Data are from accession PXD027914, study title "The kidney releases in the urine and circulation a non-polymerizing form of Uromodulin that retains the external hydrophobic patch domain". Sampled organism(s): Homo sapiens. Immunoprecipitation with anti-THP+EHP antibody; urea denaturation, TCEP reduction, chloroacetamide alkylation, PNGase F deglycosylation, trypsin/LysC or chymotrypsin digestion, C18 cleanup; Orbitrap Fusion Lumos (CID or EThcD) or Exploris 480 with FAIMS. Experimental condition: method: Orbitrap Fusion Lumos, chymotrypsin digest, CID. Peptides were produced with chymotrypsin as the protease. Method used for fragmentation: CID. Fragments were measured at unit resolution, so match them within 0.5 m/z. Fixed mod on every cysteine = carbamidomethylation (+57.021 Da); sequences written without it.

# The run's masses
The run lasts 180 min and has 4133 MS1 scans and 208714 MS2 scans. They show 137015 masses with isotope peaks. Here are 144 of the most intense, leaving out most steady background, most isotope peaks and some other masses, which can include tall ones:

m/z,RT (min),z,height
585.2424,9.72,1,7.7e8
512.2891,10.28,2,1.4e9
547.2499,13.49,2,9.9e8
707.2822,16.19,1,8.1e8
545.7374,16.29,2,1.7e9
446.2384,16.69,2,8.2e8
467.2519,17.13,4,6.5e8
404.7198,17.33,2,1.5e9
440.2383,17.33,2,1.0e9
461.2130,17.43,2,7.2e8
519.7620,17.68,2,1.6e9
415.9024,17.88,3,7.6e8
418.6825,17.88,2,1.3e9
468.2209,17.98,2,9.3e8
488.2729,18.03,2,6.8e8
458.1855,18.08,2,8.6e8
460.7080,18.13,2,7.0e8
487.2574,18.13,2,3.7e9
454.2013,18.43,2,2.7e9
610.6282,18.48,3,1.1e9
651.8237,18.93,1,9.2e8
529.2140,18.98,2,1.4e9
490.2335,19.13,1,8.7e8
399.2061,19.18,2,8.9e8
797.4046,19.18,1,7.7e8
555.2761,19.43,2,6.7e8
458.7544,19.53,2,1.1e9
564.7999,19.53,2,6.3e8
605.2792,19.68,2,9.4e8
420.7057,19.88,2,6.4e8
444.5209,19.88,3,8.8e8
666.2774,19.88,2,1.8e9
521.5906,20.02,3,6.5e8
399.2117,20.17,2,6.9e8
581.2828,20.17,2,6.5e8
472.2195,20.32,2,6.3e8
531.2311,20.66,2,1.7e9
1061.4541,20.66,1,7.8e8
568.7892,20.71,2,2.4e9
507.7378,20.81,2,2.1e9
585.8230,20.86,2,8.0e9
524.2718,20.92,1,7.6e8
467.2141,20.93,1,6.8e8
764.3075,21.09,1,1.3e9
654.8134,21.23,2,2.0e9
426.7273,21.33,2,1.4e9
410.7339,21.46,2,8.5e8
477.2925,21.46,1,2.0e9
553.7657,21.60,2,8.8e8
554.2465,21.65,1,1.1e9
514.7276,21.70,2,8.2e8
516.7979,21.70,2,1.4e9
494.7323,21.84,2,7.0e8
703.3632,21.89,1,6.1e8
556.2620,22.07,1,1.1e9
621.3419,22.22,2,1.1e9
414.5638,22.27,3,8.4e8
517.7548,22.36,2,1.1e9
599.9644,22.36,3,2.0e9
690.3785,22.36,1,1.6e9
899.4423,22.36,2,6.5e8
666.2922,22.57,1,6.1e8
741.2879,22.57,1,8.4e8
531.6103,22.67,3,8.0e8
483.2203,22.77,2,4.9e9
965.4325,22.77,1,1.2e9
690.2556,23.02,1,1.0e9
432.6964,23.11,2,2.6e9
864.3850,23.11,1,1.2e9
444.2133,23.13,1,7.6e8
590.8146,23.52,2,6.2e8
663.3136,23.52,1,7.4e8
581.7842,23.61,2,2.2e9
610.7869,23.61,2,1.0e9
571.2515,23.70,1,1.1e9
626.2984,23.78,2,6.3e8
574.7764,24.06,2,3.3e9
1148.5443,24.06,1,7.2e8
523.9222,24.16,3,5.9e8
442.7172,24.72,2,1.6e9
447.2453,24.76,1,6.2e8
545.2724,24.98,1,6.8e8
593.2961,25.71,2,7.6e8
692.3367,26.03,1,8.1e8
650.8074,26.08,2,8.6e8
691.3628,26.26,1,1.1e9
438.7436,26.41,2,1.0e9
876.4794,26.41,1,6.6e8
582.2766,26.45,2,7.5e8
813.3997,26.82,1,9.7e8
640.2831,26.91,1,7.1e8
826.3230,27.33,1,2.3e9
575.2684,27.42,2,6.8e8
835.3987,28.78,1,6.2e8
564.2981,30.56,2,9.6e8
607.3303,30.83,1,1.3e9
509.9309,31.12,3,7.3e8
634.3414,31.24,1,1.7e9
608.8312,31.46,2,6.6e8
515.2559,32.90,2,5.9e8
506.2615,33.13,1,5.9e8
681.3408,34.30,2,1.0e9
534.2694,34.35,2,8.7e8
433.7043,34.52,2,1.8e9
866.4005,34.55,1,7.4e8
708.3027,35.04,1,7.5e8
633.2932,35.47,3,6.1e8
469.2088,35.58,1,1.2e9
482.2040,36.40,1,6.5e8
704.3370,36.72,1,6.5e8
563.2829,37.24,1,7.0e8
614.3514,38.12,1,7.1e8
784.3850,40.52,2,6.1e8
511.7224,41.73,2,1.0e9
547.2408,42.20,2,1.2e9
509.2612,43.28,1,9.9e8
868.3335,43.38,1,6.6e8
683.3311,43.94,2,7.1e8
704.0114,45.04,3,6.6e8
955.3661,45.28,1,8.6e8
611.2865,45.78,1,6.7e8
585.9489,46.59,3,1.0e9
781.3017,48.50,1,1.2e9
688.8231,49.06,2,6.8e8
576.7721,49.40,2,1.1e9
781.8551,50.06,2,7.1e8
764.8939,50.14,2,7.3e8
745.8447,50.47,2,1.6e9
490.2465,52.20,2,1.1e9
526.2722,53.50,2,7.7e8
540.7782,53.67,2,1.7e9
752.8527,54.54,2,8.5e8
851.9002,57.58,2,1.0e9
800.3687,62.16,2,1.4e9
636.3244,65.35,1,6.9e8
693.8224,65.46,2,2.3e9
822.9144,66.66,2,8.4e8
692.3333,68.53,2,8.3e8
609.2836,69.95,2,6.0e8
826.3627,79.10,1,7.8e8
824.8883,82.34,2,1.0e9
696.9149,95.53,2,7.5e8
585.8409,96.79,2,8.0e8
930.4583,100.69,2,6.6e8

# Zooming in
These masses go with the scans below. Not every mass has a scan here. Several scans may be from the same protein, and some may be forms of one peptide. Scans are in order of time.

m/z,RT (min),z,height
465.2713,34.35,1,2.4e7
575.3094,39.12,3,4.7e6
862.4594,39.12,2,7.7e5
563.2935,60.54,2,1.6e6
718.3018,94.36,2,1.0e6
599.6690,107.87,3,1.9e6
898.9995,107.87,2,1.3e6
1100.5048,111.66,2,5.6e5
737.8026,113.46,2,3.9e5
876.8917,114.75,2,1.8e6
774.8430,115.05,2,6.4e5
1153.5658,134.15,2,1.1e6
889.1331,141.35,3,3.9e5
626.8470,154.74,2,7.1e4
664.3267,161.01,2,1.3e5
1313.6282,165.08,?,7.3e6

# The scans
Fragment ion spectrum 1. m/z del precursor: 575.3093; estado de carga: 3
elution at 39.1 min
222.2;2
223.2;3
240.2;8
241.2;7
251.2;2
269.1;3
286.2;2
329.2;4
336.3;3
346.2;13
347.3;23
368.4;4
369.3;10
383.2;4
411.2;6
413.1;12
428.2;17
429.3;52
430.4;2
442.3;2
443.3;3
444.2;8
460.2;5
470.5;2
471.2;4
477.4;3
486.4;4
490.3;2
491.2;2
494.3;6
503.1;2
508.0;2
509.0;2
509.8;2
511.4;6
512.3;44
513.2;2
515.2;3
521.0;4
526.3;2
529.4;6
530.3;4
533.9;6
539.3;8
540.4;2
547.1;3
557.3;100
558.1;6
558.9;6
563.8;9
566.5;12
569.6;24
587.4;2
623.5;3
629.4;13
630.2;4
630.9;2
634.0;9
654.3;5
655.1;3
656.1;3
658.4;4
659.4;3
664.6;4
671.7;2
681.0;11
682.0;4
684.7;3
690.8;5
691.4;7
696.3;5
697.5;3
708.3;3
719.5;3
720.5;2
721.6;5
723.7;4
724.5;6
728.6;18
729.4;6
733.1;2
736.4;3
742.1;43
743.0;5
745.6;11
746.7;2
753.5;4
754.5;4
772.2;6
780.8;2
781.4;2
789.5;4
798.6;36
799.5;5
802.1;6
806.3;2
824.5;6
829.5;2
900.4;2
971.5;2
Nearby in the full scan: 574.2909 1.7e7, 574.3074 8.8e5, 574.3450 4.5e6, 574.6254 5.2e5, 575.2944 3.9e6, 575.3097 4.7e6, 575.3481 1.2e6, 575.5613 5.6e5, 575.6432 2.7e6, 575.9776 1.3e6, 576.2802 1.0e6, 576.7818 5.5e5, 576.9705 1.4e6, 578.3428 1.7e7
Assignments:
y2 +SY: 269.1
y4 +EK: 526.3
y5 +K: 654.3
y7 +AV: 824.5
y7(2+): 413.1
y11(2+): 634.0
y13(2+) +TD: 742.1
y14(2+) +I: 798.6
b5: 529.4
b6 +E: 658.4
b8 +LE: 900.4
b9 +A: 971.5
b13(2+): 728.6
b5-NH3: 512.3
precursor-H2O(3+): 569.6
b5-NH3 M+1: 513.2
y5 M+1: 655.1
Interpretation: KITDAELEAVKEKSY (prob. 99%)
Source protein: Solute carrier family 12 member 1 (SLC12A1, Q13621)

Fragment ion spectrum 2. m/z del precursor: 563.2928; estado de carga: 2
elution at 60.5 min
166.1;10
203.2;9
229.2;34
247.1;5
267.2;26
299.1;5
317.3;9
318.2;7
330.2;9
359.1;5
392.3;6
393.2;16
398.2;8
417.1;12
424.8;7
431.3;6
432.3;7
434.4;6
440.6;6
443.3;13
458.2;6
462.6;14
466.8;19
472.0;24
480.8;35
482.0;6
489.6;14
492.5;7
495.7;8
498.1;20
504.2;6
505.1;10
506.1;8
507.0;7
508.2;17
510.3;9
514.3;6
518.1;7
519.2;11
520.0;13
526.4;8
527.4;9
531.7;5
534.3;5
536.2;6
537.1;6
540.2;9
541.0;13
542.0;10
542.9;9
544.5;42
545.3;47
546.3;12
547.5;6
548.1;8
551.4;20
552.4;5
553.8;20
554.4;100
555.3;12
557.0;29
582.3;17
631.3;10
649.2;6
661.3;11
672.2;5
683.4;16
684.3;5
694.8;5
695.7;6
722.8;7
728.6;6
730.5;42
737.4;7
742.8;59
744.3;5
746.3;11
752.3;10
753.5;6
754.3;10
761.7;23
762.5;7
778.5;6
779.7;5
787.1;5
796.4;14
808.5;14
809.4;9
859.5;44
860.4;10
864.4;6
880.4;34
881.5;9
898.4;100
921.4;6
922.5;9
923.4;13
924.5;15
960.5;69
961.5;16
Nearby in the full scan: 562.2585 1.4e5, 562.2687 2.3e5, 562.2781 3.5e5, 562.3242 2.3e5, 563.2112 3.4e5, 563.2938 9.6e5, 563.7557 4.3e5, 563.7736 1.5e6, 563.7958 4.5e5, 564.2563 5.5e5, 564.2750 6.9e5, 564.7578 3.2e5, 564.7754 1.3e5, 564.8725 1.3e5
Assignments:
y1 +F: 166.1
y2 +T: 267.2
y5 +SDL: 582.3
y6 +T: 683.4
y7 +L: 796.4
y8 +K: 924.5
y9(2+) +N: 520.0
b3 +SNK: 330.2
b4 +L: 443.3
b5 +T: 544.5
b6 +S: 631.3
b7 +D: 746.3
b8 +L: 859.5
b9 +T: 960.5
b9(2+): 480.8
b5-H2O: 526.4
precursor-H2O(2+): 554.4
y6 M+1: 684.3
b8 M+1: 860.4
b9 M+1: 961.5
Interpretation: SNKLTSDLTF (prob. 99%)
Source protein: Beta-hexosaminidase subunit alpha (HEXA, P06865)

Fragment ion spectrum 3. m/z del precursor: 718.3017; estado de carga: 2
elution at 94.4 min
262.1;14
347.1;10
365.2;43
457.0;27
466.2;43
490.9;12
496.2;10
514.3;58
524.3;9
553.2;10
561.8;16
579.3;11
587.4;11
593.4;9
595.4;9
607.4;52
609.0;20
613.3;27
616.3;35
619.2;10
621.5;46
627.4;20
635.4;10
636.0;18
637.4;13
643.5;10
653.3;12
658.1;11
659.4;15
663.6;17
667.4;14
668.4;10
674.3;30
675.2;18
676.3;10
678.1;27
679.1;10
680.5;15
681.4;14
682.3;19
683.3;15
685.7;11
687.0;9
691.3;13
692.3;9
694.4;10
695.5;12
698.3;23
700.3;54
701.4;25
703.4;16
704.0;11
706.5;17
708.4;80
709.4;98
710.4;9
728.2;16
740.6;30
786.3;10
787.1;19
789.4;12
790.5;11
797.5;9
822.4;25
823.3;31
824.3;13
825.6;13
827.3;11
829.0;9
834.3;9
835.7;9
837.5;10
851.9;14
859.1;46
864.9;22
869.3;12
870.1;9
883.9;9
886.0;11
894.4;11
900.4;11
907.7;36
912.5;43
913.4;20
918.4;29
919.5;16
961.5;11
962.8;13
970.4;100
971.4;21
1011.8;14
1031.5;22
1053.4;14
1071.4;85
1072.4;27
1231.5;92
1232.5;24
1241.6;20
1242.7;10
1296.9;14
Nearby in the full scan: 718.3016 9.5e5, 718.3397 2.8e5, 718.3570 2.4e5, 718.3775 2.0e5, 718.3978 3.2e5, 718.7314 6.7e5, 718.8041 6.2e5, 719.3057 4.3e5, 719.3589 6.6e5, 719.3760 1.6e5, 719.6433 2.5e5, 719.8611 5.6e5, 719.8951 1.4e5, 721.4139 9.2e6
Assignments:
y3 +TCW: 466.2
y4 +F: 613.3
y5 +D: 728.2
y6 +V: 827.3
y8 +DE: 1071.4
b7: 708.4
b8 +D: 823.3
b9 +F: 970.4
b11 +TC: 1231.5
b11(2+): 616.3
b4-H2O or y2-H2O: 347.1
y2 or b4: 365.2
b10-H2O or y8-H2O: 1053.4
precursor-H2O(2+): 709.4
b8 M+1: 824.3
b9 M+1: 971.4
y8 M+1: 1072.4
b11 M+1: 1232.5
Interpretation: HLGGDEVDFTCW (prob. 99%)
Source protein: Beta-hexosaminidase subunit alpha (HEXA, P06865)

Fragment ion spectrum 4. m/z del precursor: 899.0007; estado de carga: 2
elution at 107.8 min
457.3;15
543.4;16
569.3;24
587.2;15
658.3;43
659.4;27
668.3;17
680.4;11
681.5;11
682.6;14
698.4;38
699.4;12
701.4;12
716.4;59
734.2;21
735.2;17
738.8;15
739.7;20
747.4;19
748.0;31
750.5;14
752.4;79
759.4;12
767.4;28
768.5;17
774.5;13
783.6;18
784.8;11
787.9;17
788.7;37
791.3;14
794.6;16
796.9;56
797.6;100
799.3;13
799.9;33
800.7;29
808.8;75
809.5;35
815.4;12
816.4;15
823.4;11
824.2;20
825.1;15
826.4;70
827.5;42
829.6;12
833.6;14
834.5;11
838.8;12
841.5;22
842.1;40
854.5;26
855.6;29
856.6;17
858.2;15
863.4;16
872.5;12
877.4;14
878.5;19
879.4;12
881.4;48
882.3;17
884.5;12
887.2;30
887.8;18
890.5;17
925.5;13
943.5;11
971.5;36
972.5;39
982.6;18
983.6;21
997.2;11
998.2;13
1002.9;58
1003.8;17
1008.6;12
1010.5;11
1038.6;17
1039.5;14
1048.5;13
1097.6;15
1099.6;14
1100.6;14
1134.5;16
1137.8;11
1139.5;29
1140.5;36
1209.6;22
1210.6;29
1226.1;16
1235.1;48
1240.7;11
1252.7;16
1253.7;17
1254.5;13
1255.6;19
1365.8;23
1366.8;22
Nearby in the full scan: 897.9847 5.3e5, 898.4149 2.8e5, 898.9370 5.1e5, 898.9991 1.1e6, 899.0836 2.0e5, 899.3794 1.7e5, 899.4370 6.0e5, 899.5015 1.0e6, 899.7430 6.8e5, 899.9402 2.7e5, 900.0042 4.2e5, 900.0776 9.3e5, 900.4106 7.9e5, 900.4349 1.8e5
Assignments:
y5: 658.3
y6 +T: 759.4
y8 +PD: 971.5
y9 +Q: 1099.6
y14(2+): 841.5
b4: 457.3
b6 +KI: 698.4
b7 +Q: 826.4
b9 +PD: 1038.6
b10 +T: 1139.5
b11 +I: 1252.7
b12 +I: 1365.8
b14(2+) +QV: 796.9
b6-H2O: 680.4
b6-NH3: 681.5
b6 M+1: 699.4
b7 M+1: 827.5
b12 M+1: 1366.8
Interpretation: DNKVKIQPDTIIQVW (prob. 99%)
Source protein: Beta-hexosaminidase subunit alpha (HEXA, P06865)

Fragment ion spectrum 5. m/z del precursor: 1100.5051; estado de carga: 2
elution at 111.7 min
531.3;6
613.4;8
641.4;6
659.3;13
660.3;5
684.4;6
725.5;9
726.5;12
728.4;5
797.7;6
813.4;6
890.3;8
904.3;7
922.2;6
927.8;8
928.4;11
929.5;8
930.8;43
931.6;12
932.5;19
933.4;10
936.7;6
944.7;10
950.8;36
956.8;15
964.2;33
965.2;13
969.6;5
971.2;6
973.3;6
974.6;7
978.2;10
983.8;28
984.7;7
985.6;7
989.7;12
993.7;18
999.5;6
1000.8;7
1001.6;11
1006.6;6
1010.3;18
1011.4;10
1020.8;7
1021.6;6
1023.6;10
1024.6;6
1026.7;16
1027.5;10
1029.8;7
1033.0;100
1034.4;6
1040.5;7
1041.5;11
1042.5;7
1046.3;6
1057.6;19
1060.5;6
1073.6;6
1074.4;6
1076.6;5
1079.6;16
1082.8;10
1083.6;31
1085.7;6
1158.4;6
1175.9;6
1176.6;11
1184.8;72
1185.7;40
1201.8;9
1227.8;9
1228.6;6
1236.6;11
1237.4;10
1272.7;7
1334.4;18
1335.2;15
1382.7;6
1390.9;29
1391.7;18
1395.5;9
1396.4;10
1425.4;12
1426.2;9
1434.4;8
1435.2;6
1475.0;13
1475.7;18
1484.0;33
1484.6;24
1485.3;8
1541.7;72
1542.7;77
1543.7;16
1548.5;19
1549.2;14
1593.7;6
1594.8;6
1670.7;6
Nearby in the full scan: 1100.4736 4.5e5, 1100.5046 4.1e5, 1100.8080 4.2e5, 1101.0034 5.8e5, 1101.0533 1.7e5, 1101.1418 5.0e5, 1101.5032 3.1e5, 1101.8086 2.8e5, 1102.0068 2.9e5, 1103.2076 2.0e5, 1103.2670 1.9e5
Assignments:
y4: 613.4
y5 +A: 684.4
y7 +DE: 928.4
y8 +L: 1041.5
y10 +SV: 1227.8
y13 +PGC: 1541.7
y18(2+): 993.7
b6: 531.3
b7 +Q: 659.3
b10 +PGC: 973.3
b11 +S: 1060.5
b13 +VL: 1272.7
y8-H2O: 1023.6
b7-H2O: 641.4
a8: 728.4
b7 M+1: 660.3
y7 M+1: 929.5
y8-H2O M+1: 1024.6
y10 M+1: 1228.6
y13 M+1: 1542.7
Interpretation: DVSSAAQPGCSVLDEAFQRY (prob. 90%)
Source protein: Beta-hexosaminidase subunit alpha (HEXA, P06865)

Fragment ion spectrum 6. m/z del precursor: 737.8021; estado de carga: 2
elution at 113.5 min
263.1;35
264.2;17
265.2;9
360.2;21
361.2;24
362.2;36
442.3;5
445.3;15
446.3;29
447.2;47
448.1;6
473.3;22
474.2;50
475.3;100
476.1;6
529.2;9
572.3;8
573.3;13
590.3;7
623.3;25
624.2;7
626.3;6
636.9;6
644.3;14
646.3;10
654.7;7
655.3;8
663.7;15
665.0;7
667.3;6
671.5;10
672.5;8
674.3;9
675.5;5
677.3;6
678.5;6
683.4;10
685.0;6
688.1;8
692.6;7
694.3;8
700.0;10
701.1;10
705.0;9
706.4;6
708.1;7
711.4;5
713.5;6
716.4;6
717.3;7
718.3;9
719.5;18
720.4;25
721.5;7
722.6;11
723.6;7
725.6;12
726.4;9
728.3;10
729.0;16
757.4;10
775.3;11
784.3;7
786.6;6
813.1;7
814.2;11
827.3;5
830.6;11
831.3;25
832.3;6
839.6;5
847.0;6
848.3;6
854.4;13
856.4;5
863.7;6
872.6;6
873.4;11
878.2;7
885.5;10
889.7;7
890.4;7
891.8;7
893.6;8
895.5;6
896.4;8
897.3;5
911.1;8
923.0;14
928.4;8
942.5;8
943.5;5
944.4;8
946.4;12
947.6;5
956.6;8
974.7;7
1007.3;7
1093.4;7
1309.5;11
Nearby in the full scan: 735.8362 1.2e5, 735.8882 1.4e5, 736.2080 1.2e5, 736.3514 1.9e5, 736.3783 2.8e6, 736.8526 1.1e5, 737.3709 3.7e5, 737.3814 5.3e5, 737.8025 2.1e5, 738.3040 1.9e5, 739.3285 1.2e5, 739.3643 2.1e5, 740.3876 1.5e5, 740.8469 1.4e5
Assignments:
y4: 529.2
y5 +D: 644.3
y6 +L: 757.4
y7 +Q: 885.5
y8 +G: 942.5
b6: 590.3
b7 +Q: 718.3
b8 +L: 831.3
b9 +D: 946.4
b10 +F: 1093.4
b12 +SE: 1309.5
y5-H2O: 626.3
b6-H2O: 572.3
b6-NH3: 573.3
b8-NH3: 814.2
b9-H2O: 928.4
precursor-H2O(2+): 729.0
b8 M+1: 832.3
y8 M+1: 943.5
Interpretation: DTNSDGQLDFSEF (prob. 90%)
Source protein: Protein S100-A11 (S100A11, P31949)

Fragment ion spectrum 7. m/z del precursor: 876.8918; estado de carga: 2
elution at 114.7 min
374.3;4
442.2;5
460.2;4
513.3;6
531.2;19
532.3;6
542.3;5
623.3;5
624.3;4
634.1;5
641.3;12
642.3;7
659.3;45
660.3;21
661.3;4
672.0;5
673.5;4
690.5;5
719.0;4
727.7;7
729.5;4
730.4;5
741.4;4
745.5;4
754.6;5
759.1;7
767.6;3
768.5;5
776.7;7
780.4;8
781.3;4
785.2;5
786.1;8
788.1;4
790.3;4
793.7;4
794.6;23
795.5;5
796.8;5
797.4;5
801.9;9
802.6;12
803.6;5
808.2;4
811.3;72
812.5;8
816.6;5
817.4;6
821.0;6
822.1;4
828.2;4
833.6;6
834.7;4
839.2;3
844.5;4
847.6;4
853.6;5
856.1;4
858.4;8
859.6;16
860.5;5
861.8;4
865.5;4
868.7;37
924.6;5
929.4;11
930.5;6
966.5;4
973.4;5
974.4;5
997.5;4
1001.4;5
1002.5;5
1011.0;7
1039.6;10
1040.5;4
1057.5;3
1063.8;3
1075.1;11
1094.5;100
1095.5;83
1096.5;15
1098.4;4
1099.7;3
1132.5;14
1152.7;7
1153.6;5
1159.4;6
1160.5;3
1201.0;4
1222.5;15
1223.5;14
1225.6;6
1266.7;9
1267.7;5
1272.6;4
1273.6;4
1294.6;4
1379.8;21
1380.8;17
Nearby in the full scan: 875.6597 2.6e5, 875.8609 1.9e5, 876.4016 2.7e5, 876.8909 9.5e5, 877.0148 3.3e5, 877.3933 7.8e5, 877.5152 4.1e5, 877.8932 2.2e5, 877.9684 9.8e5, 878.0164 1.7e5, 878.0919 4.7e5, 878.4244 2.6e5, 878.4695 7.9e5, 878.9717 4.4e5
Against scan 5, the neutral mass is about 447.23 Da lighter. Shared peaks include scan 5's b6, b7, b10 and b13. Shifted by that mass: scan 5's y10 to 780.4 (y7 here), y13 to 1094.5 (y10 here).
Assignments:
y7: 780.4
y9 +GC: 997.5
y10 +P: 1094.5
y11 +Q: 1222.5
b5: 460.2
b6 +A: 531.2
b7 +Q: 659.3
b10 +PGC: 973.4
b12 +SV: 1159.4
b13 +L: 1272.6
b5-H2O: 442.2
b6-H2O: 513.3
b7-H2O: 641.3
precursor-NH3(2+): 868.7
b6 M+1: 532.3
b7 M+1: 660.3
y7 M+1: 781.3
y10 M+1: 1095.5
b12 M+1: 1160.5
y11 M+1: 1223.5
b13 M+1: 1273.6
Interpretation: DVSSAAQPGCSVLDEAF (prob. 90%)
Source protein: Beta-hexosaminidase subunit alpha (HEXA, P06865)

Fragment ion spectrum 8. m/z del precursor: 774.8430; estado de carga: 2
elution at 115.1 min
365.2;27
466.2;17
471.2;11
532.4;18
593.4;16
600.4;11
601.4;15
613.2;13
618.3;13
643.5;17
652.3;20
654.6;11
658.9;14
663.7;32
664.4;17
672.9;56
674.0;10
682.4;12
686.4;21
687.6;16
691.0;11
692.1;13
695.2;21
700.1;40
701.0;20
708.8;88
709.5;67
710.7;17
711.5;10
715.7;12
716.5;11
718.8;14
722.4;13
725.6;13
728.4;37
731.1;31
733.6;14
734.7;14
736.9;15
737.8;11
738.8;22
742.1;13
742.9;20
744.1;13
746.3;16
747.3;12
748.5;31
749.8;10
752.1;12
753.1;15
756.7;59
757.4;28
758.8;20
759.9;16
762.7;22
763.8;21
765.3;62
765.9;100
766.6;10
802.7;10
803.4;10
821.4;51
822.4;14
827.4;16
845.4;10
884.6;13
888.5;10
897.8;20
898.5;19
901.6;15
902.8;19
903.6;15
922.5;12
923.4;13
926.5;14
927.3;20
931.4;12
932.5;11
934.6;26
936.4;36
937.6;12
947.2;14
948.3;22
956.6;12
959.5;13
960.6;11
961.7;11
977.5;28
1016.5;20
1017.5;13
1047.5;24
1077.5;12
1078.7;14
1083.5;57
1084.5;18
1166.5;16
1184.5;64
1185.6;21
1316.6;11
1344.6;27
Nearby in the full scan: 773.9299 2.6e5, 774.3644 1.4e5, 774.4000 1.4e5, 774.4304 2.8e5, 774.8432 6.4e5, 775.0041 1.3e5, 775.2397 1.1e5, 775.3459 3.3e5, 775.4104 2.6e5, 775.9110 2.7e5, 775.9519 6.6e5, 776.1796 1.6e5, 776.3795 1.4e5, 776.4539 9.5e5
Against scan 3, the neutral mass is about 113.08 Da heavier. Recurring here: scan 3's y3, y4, y5 and y6. Moved by the same mass, divided by the ion's charge: that scan's b7 to 821.4 (b8 here), b8 to 936.4 (b9 here), b9 to 1083.5 (b10 here), b11 to 1344.6 (b12 here), b11(2+) to 672.9 (b12(2+) here).
Assignments:
y2 +CW: 365.2
y3 +T: 466.2
y4 +F: 613.2
y5 +D: 728.4
y6 +V: 827.4
b6: 593.4
b7 +E: 722.4
b8 +V: 821.4
b9 +D: 936.4
b10 +F: 1083.5
b11 +T: 1184.5
b12 +C: 1344.6
b12(2+): 672.9
precursor-H2O(2+): 765.9
b8 M+1: 822.4
b9 M+1: 937.6
b10 M+1: 1084.5
Interpretation: LHLGGDEVDFTCW (prob. 99%)
Source protein: Beta-hexosaminidase subunit alpha (HEXA, P06865)

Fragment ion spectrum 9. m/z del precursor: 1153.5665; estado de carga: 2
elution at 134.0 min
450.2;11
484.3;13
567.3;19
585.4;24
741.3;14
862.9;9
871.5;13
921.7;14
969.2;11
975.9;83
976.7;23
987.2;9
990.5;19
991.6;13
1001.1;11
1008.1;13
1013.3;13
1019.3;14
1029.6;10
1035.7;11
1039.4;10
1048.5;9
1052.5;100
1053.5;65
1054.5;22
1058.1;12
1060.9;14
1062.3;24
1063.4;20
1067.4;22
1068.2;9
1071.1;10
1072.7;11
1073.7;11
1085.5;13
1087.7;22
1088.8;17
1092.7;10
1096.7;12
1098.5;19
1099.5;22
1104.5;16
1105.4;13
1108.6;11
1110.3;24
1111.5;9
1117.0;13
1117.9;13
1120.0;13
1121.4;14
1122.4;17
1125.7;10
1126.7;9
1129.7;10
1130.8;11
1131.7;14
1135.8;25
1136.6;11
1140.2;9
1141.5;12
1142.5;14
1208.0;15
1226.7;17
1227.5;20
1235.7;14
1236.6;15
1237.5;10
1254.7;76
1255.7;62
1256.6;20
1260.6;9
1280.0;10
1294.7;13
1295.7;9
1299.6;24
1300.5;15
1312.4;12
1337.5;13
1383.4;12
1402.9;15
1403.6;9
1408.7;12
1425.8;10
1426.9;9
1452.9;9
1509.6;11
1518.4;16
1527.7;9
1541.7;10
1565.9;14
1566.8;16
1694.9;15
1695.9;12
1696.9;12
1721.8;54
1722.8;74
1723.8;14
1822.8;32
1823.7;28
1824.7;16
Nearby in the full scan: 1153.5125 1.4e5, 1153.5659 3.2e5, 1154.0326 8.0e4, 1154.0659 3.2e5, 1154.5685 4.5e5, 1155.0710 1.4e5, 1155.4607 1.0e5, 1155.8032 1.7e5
Assignments:
y6: 741.3
y9 +PTL: 1052.5
y15: 1721.8
y16 +T: 1822.8
b5: 484.3
b6 +T: 585.4
b11: 1141.5
b12 +L: 1254.7
b14 +PT: 1452.9
b15 +L: 1565.9
b16 +E: 1694.9
b6-H2O: 567.3
b12-H2O: 1236.6
a9: 871.5
y9 M+1: 1053.5
b12-H2O M+1: 1237.5
b12 M+1: 1255.7
b15 M+1: 1566.8
b16 M+1: 1695.9
y16 M+1: 1823.7
Interpretation: VVSVVTPGCNQLPTLESVEN(+0.98)Y (prob. 80%)
Source protein: Beta-hexosaminidase subunit alpha (HEXA, P06865), if the peptide is right

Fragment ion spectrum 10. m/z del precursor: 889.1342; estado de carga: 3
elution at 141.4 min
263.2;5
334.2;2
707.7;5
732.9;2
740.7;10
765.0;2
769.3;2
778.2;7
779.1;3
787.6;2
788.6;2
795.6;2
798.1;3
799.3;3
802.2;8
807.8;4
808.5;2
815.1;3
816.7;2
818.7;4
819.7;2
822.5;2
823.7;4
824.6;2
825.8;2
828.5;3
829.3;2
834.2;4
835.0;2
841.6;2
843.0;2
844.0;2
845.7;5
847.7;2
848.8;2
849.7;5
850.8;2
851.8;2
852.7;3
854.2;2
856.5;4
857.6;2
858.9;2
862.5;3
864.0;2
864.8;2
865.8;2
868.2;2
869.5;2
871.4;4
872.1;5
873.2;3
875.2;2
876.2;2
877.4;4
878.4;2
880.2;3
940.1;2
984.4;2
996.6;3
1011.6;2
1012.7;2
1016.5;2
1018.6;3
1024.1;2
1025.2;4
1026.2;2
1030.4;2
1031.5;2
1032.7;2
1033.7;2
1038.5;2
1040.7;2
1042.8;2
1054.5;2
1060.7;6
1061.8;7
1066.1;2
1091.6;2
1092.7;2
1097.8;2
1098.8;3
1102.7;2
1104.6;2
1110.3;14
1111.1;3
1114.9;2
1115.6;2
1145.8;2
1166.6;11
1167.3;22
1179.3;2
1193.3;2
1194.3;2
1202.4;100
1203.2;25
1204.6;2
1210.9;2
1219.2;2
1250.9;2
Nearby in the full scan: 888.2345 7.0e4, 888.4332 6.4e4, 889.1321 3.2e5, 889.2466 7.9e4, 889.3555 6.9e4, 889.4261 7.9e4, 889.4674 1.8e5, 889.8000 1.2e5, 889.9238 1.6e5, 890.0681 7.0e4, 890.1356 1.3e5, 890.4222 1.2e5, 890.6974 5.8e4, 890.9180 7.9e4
Assignments:
y2 +PF: 263.2
y3 +A: 334.2
y8: 787.6
y22(2+): 1104.6
b18(2+): 940.1
b22(2+): 1110.3
b22(3+): 740.7
b23(2+) +I: 1166.6
b24(2+) +A: 1202.4
b7 or b24(3+): 802.2
Interpretation: SLKESQELAQHAAEIGADGIAVIAPF (prob. 98%)
Source protein: N-acetylneuraminate lyase (NPL, Q9BXD5)

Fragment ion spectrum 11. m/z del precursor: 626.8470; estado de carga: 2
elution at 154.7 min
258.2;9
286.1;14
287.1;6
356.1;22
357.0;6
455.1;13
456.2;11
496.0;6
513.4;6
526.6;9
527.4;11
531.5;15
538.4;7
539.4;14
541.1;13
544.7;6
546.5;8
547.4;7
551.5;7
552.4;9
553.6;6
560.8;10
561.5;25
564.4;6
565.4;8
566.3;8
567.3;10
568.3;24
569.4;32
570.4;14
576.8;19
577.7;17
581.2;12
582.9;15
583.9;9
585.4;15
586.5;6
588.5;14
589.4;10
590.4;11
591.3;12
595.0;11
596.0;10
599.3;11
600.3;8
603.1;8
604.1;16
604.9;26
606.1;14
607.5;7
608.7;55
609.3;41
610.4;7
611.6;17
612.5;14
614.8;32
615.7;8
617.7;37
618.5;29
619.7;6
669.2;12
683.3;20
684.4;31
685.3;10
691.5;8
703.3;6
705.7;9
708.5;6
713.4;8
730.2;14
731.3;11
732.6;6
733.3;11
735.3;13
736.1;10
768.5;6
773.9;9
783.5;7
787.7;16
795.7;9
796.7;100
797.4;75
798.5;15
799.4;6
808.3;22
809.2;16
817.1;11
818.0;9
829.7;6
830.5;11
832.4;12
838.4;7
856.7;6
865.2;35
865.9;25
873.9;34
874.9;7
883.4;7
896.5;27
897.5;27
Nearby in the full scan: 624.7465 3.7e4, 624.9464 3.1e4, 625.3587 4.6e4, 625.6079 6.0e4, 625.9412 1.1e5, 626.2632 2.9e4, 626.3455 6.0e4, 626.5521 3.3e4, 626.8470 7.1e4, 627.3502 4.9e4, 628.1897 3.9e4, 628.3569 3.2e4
Assignments:
y3 +SSY: 356.1
y4 +V: 455.1
y5 +I: 568.3
y6 +D: 683.3
b5: 569.4
b6 +D: 684.4
b8 +IV: 896.5
b5-NH3: 552.4
precursor-H2O(2+): 617.7
y3 M+1: 357.0
b5 M+1: 570.4
b6 M+1: 685.3
Interpretation: IQTLLDIVSSY with an M+1 precursor (prob. 99%)
Source protein: Beta-hexosaminidase subunit alpha (HEXA, P06865)

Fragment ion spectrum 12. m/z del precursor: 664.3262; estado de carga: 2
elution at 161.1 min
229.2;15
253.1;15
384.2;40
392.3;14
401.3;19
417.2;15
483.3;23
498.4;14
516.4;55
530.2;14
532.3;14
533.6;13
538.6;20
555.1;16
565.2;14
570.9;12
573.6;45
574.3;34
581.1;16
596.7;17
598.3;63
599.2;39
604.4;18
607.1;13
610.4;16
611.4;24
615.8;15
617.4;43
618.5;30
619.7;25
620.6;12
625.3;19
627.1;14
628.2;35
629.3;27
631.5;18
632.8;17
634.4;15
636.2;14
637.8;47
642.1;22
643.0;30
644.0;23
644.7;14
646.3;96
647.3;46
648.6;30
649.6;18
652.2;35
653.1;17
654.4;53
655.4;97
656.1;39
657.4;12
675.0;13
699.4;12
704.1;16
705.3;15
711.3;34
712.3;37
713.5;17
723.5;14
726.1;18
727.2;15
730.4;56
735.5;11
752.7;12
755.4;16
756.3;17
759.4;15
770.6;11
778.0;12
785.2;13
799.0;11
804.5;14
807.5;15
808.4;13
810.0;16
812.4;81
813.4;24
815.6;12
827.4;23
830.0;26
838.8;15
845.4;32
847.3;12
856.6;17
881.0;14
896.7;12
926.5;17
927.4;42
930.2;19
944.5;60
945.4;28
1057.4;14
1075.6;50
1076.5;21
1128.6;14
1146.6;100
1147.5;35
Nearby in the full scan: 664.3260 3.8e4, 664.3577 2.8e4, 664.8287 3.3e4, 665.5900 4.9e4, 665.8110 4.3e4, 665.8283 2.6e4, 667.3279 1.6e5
Assignments:
y2 +AY: 253.1
y3 +M: 384.2
y4 +V: 483.3
y5 +D: 598.3
y6 +L: 711.3
y7 +T: 812.4
y8 +D: 927.4
b4: 401.3
b5 +D: 516.4
b6 +T: 617.4
b7 +L: 730.4
b8 +D: 845.4
b9 +V: 944.5
b10 +M: 1075.6
b11 +A: 1146.6
b8-H2O: 827.4
b11-H2O: 1128.6
precursor-H2O(2+): 655.4
y7 M+1: 813.4
b9 M+1: 945.4
b10 M+1: 1076.5
b11 M+1: 1147.5
Interpretation: SSILDTLDVMAY (prob. 99%)
Source protein: Beta-hexosaminidase subunit alpha (HEXA, P06865)

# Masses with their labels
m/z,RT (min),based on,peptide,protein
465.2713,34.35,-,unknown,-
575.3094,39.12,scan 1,KITDAELEAVKEKSY,SLC12A1
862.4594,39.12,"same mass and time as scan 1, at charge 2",KITDAELEAVKEKSY,SLC12A1
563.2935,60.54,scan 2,SNKLTSDLTF,HEXA
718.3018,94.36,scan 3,HLGGDEVDFTCW,HEXA
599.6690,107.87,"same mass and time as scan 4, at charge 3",DNKVKIQPDTIIQVW,HEXA
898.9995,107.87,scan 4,DNKVKIQPDTIIQVW,HEXA
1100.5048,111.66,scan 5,DVSSAAQPGCSVLDEAFQRY,HEXA
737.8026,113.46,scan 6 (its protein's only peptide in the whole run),DTNSDGQLDFSEF,S100A11 (rests on one peptide)
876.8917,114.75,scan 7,DVSSAAQPGCSVLDEAF,HEXA
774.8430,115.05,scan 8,LHLGGDEVDFTCW,HEXA
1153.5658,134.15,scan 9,VVSVVTPGCNQLPTLESVEN(+0.98)Y (uncertain),"HEXA, if the peptide is right"
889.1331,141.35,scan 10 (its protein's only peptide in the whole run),SLKESQELAQHAAEIGADGIAVIAPF,NPL (rests on one peptide)
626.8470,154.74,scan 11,IQTLLDIVSSY with an M+1 precursor,HEXA
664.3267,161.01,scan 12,SSILDTLDVMAY,HEXA
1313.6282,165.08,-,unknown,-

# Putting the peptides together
- Scans 2, 3, 4, 5, 7, 8, 11 and 12: 8 peptides of Beta-hexosaminidase subunit alpha (HEXA, P06865). These scans cover residues 49-68, 184-195, 317-329, 356-366, 378-392 and 486-495 of its 529 residues. Scan 9 may belong here too.